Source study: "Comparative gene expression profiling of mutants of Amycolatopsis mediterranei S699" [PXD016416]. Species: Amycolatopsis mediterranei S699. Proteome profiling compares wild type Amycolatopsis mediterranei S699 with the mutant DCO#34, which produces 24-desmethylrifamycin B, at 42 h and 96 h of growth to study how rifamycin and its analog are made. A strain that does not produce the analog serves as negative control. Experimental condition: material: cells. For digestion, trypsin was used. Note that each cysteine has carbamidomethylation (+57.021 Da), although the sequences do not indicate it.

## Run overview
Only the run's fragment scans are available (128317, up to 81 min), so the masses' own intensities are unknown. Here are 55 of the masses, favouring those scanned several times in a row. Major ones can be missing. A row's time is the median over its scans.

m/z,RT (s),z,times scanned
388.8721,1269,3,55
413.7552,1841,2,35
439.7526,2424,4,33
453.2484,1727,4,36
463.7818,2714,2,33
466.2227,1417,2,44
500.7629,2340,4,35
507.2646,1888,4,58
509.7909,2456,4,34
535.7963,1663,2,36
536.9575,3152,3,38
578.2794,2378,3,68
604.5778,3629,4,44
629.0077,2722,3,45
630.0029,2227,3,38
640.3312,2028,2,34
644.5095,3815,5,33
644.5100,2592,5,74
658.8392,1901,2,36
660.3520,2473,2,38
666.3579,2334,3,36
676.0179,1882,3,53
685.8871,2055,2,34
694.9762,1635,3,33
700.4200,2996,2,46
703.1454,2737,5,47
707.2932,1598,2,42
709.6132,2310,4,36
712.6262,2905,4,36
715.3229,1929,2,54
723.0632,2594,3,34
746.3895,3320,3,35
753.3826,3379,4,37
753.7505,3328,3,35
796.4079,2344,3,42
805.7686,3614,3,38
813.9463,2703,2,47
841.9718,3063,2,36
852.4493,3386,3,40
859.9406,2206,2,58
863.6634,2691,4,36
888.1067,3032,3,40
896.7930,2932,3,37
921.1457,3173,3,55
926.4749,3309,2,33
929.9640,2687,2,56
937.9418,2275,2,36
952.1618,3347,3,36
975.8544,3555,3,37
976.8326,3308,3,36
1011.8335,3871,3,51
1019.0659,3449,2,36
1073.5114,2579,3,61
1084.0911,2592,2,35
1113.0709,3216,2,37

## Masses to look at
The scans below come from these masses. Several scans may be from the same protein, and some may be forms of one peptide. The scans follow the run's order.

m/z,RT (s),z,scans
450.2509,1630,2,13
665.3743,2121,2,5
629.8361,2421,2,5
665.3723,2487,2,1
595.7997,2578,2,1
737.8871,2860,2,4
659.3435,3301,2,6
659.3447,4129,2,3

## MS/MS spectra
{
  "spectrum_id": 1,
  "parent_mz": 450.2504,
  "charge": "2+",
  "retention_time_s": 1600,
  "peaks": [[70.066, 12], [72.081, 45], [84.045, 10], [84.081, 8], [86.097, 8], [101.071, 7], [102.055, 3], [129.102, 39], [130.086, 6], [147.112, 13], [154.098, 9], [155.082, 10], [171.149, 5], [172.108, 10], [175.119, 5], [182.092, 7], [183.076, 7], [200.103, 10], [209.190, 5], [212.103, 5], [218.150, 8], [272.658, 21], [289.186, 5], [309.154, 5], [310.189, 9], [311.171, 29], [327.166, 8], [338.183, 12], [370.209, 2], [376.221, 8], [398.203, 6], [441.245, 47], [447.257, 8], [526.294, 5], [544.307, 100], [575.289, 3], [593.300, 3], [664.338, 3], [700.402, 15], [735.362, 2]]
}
What each peak is: 147.112 y1+ +K, 218.150 y2+ +A, 289.186 y3+ +A, 376.221 y4+ +S, 447.257 y5+ +A, 544.307 y6+ +P, 272.658 y6++, 700.402 y8+ +GV, 200.103 b2+ +QA, 129.102 y1-H2O+, 130.086 y1-NH3+, 526.294 y6-H2O+, 182.092 b2-H2O+, 183.076 b2-NH3+, 338.183 b4-H2O+, 593.300 b7-H2O+, 664.338 b8-H2O+, 101.071 a1+, 172.108 a2+, 441.245 parent-H2O++, 327.166 internal-PASA, 398.203 internal-PASAA, 70.066 immonium P, 72.081 immonium V, 84.045 immonium Q-NH3, 84.081 immonium K-NH3
ID: QAGVPASAAK
Certainty: secure

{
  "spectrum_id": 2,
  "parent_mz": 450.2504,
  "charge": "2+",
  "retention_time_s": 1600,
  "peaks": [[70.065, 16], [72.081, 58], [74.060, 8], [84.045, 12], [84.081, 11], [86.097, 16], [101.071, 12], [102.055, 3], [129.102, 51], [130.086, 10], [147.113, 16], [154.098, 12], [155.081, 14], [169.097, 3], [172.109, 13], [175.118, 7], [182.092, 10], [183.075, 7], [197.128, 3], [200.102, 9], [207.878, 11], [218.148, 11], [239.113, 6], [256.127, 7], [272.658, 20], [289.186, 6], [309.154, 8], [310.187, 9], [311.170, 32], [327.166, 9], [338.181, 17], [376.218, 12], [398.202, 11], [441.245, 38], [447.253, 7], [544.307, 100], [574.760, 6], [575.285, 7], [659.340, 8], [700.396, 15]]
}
The same precursor as scan 1 and at about the same time. Recurring here: that scan's y1+, y2+, y3+, y4+, y5+, y6+, y6++ and y8+.
What each peak is: 147.113 y1+ +K, 218.148 y2+ +A, 289.186 y3+ +A, 376.218 y4+ +S, 447.253 y5+ +A, 544.307 y6+ +P, 272.658 y6++, 700.396 y8+ +GV, 200.102 b2+ +QA, 129.102 y1-H2O+, 130.086 y1-NH3+, 182.092 b2-H2O+, 183.075 b2-NH3+, 239.113 b3-H2O+, 338.181 b4-H2O+, 101.071 a1+, 172.109 a2+, 441.245 parent-H2O++, 169.097 internal-PA, 197.128 internal-VP, 256.127 internal-PAS, 327.166 internal-PASA, 398.202 internal-PASAA, 70.065 immonium P, 72.081 immonium V, 84.045 immonium Q-NH3, 84.081 immonium K-NH3
ID: QAGVPASAAK
Certainty: secure

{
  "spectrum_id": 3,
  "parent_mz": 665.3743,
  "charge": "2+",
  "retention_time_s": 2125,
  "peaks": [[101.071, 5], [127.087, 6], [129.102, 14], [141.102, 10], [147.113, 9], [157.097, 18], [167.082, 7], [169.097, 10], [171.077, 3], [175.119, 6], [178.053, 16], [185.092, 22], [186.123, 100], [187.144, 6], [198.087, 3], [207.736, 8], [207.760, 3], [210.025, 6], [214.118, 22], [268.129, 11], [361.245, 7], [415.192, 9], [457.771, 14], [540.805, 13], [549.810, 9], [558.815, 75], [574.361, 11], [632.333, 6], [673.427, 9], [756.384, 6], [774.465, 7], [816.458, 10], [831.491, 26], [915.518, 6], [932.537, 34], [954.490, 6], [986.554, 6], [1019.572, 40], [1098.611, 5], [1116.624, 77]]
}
What each peak is: 147.113 y1+ +K, 361.245 y3+ +TL, 574.361 y5+ +NV, 673.427 y6+ +V, 774.465 y7+ +T, 831.491 y8+ +G, 932.537 y9+ +T, 1019.572 y10+ +S, 1116.624 y11+ +P, 558.815 y11++, 214.118 b2+ +NV, 756.384 b8+, 129.102 y1-H2O+, 915.518 y9-NH3+, 457.771 y9-H2O++, 1098.611 y11-H2O+, 549.810 y11-H2O++, 186.123 a2+, 157.097 internal-PS-CO, 167.082 internal-PS-H2O, 185.092 internal-PS
ID: NVPSTGTVNVTLK
Certainty: secure

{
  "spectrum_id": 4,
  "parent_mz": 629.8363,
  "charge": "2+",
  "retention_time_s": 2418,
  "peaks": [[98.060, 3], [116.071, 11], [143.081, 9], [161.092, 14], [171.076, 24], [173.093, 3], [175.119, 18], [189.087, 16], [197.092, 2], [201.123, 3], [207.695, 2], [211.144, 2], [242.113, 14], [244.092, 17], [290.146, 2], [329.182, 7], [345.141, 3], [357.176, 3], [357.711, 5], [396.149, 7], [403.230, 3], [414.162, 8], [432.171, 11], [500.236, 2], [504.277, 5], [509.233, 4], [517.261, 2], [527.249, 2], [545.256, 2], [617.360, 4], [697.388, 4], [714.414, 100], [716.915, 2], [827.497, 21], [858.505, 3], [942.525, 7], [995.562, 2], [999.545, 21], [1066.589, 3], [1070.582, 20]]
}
What each peak is: 175.119 y1+ +R, 290.146 y2+ +D, 403.230 y3+ +L, 504.277 y4+ +T, 617.360 y5+ +L, 714.414 y6+ +P, 357.711 y6++, 827.497 y7+ +I, 942.525 y8+ +D, 999.545 y9+ +G, 1070.582 y10+ +A, 189.087 b2+ +ST, 432.171 b5+ +AGD, 545.256 b6+ +I, 697.388 y6-NH3+, 171.076 b2-H2O+, 242.113 b3-H2O+, 414.162 b5-H2O+, 527.249 b6-H2O+, 161.092 a2+, 517.261 a6+, 173.093 internal-TA, 211.144 internal-IP, 244.092 internal-AGD, 345.141 internal-TAGD, 357.176 internal-AGDI
ID: STAGDIPLTLDR
Certainty: secure

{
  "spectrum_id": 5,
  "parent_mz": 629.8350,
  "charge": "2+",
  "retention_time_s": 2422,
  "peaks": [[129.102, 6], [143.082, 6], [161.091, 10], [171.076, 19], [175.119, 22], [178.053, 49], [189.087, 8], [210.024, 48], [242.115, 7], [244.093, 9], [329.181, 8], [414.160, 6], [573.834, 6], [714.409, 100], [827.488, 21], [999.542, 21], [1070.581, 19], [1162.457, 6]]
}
Same precursor as scan 4 and at about the same time. The peaks in common include scan 4's b2+, y1+, y6+, y7+, y9+ and y10+.
What each peak is: 175.119 y1+ +R, 714.409 y6+, 827.488 y7+ +I, 999.542 y9+ +GD, 1070.581 y10+ +A, 189.087 b2+ +ST, 171.076 b2-H2O+, 242.115 b3-H2O+, 414.160 b5-H2O+, 161.091 a2+, 244.093 internal-AGD
ID: STAGDIPLTLDR
Certainty: probable

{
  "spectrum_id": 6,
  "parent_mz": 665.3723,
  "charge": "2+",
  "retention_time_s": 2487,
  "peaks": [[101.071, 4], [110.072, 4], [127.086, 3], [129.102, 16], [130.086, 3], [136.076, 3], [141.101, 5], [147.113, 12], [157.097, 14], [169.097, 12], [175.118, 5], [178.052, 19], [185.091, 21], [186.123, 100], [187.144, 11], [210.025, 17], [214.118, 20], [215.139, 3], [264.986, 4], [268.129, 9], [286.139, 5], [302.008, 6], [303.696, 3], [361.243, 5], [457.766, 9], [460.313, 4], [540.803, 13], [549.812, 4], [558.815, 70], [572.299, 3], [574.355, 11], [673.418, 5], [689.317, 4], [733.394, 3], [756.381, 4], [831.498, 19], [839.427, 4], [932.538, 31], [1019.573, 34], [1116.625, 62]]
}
Same precursor as scan 3, but 6 min later. Recurring here: scan 3's y3+, y5+, y6+, y8+, y9+, y10+, y11+ and y11++.
What each peak is: 147.113 y1+ +K, 361.243 y3+ +TL, 460.313 y4+ +V, 574.355 y5+ +N, 673.418 y6+ +V, 831.498 y8+ +GT, 932.538 y9+ +T, 1019.573 y10+ +S, 1116.625 y11+ +P, 558.815 y11++, 214.118 b2+ +NV, 756.381 b8+, 129.102 y1-H2O+, 130.086 y1-NH3+, 457.766 y9-H2O++, 549.812 y11-H2O++, 186.123 a2+, 157.097 internal-PS-CO, 185.091 internal-PS, 187.144 internal-TL-CO, 215.139 internal-TL, 268.129 internal-PST-H2O, 286.139 internal-PST
ID: NVPSTGTVNVTLK
Certainty: secure

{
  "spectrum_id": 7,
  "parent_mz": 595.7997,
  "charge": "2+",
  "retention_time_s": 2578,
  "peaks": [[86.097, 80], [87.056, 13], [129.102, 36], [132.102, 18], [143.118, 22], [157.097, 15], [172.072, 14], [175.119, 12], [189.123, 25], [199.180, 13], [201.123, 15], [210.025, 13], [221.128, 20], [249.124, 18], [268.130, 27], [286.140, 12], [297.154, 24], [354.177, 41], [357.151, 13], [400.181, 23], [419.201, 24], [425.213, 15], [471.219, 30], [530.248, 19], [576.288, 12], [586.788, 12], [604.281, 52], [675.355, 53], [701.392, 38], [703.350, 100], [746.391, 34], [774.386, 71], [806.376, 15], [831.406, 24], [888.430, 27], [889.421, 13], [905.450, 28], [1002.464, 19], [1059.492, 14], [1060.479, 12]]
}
What each peak is: 132.102 y1+ +L, 189.123 y2+ +G, 419.201 b3+ +RFD, 604.281 b5+ +NA, 703.350 b6+ +V, 774.386 b7+ +A, 831.406 b8+ +G, 888.430 b9+ +G, 1002.464 b10+ +N, 1059.492 b11+ +G, 530.248 b11++, 286.140 y3-NH3+, 400.181 y5-NH3+, 471.219 y6-NH3+, 576.288 a5+, 675.355 a6+, 746.391 a7+, 586.788 parent-H2O++, 172.072 internal-GN, 86.097 immonium L/I, 87.056 immonium N
ID: RFDNAVAGGNGL
Certainty: secure

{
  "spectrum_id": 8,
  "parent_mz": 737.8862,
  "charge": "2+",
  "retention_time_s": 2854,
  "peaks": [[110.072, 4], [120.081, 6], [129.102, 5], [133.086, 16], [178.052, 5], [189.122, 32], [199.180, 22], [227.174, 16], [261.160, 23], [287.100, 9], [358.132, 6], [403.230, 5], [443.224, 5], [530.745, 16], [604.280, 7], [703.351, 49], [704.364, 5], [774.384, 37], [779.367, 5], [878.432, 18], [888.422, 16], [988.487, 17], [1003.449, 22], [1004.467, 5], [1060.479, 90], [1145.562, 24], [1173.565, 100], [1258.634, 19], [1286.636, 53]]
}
Against scan 7, the neutral mass is about 284.17 Da heavier. Shared peaks include that scan's b5+, b6+, b7+ and b9+. Shifted by that mass: scan 7's b10+ to 1286.636 (b13+ here).
What each peak is: 189.122 y2+ +LG, 604.280 b5+, 703.351 b6+ +V, 774.384 b7+ +A, 888.422 b9+ +GG, 1003.449 b10+ +N(deam), 1060.479 b11+ +G, 530.745 b11++, 1173.565 b12+ +L, 1286.636 b13+ +L, 1145.562 a12+, 199.180 internal-LL-CO, 227.174 internal-LL, 120.081 immonium F
ID: RFDNAVAGGN(deam)GLLLG
Certainty: secure

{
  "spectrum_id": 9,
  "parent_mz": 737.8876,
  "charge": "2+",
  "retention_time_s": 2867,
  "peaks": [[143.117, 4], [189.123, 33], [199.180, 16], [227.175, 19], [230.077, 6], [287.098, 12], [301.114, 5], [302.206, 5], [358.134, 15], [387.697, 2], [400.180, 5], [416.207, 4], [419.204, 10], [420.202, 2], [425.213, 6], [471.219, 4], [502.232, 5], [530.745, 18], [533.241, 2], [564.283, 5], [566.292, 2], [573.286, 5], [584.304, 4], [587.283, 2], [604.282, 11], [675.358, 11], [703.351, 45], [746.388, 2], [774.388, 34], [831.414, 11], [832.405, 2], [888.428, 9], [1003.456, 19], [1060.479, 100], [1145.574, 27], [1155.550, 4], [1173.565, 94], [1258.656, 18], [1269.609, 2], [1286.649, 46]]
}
Same precursor as scan 8 and at about the same time. Recurring here: scan 8's b7+, b9+, b10+, b11+, b11++, b12+, b13+ and y2+.
What each peak is: 189.123 y2+ +LG, 302.206 y3+ +L, 419.204 b3+ +RFD, 533.241 b4+ +N, 604.282 b5+ +A, 703.351 b6+ +V, 774.388 b7+ +A, 387.697 b7++, 831.414 b8+ +G, 416.207 b8++, 888.428 b9+ +G, 1003.456 b10+ +N(deam), 502.232 b10++, 1060.479 b11+ +G, 530.745 b11++, 1173.565 b12+ +L, 587.283 b12++, 1286.649 b13+ +L, 1155.550 b12-H2O+, 1269.609 b13-NH3+, 675.358 a6+, 746.388 a7+, 1145.574 a12+, 1258.656 a13+, 199.180 internal-LL-CO, 227.175 internal-LL, 230.077 internal-DN, 287.098 internal-GGN(deam)G, 301.114 internal-DNA, 400.180 internal-DNAV
ID: RFDNAVAGGN(deam)GLLLG
Certainty: secure

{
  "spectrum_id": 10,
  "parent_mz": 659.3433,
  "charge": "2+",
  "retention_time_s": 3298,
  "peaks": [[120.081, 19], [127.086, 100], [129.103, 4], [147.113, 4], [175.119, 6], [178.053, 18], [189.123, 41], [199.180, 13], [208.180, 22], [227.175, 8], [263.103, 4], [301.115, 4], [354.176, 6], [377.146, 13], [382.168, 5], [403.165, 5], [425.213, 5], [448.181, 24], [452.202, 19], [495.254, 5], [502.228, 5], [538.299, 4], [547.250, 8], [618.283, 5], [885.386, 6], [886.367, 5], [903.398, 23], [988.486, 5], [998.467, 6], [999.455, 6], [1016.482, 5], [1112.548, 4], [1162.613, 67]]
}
Relative to scan 8, the neutral mass is about 157.09 Da lighter. Recurring here: that scan's y2+. Shifted by that mass: that scan's b11+ to 903.398 (b10+ here), b12+ to 1016.482 (b11+ here).
What each peak is: 189.123 y2+ +LG, 263.103 b2+ +FD, 377.146 b3+ +N, 448.181 b4+ +A, 547.250 b5+ +V, 618.283 b6+ +A, 903.398 b10+, 1016.482 b11+ +L, 885.386 b10-H2O+, 886.367 b10-NH3+, 998.467 b11-H2O+, 999.455 b11-NH3+, 1112.548 b12-NH3+, 988.486 a11+, 301.115 internal-DNA, 120.081 immonium F
ID: FDNAVAGGNGLLLG
Certainty: secure

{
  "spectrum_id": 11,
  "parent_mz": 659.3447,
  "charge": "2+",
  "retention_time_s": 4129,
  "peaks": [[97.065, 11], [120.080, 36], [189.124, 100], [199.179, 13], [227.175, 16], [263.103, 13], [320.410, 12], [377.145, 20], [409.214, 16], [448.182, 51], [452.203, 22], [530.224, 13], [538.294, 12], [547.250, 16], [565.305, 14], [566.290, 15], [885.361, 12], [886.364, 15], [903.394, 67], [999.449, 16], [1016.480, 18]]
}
The same precursor as scan 10, but 14 min later. Recurring here: that scan's b2+, b3+, b4+, b5+, b10+, b11+ and y2+.
What each peak is: 189.124 y2+ +LG, 263.103 b2+ +FD, 377.145 b3+ +N, 448.182 b4+ +A, 547.250 b5+ +V, 903.394 b10+, 1016.480 b11+ +L, 530.224 b5-NH3+, 886.364 b10-NH3+, 999.449 b11-NH3+, 199.179 internal-LL-CO, 227.175 internal-LL, 120.080 immonium F
ID: FDNAVAGGNGLLLG
Certainty: secure

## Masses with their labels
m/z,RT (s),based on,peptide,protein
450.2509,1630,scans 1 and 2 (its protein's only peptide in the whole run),QAGVPASAAK,Lipoprotein (A0A9R0NW87) (rests on one peptide)
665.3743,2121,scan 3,NVPSTGTVNVTLK,Peptidyl-prolyl cis-trans isomerase B (Cyclophilin B) (A0A9R0UAP2)
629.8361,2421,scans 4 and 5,STAGDIPLTLDR,Peptidyl-prolyl cis-trans isomerase B (Cyclophilin B) (A0A9R0UAP2)
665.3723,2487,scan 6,NVPSTGTVNVTLK,Peptidyl-prolyl cis-trans isomerase B (Cyclophilin B) (A0A9R0UAP2)
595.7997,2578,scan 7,RFDNAVAGGNGL,Superoxide dismutase (A0A9R0P6M6)
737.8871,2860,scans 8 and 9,RFDNAVAGGN(deam)GLLLG,Superoxide dismutase (A0A9R0P6M6)
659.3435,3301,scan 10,FDNAVAGGNGLLLG,Superoxide dismutase (A0A9R0P6M6)
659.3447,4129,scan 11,FDNAVAGGNGLLLG,Superoxide dismutase (A0A9R0P6M6)

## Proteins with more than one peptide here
- Scans 3, 4, 5 and 6: 2 peptides of Peptidyl-prolyl cis-trans isomerase B (Cyclophilin B) (RAM_26915, A0A9R0UAP2). These scans cover residues 119-143 of its 291 residues.
- Scans 7, 8, 9, 10 and 11: 3 peptides of Superoxide dismutase (RAM_43515, A0A9R0P6M6). These scans cover residues 193-207 of its 207 residues.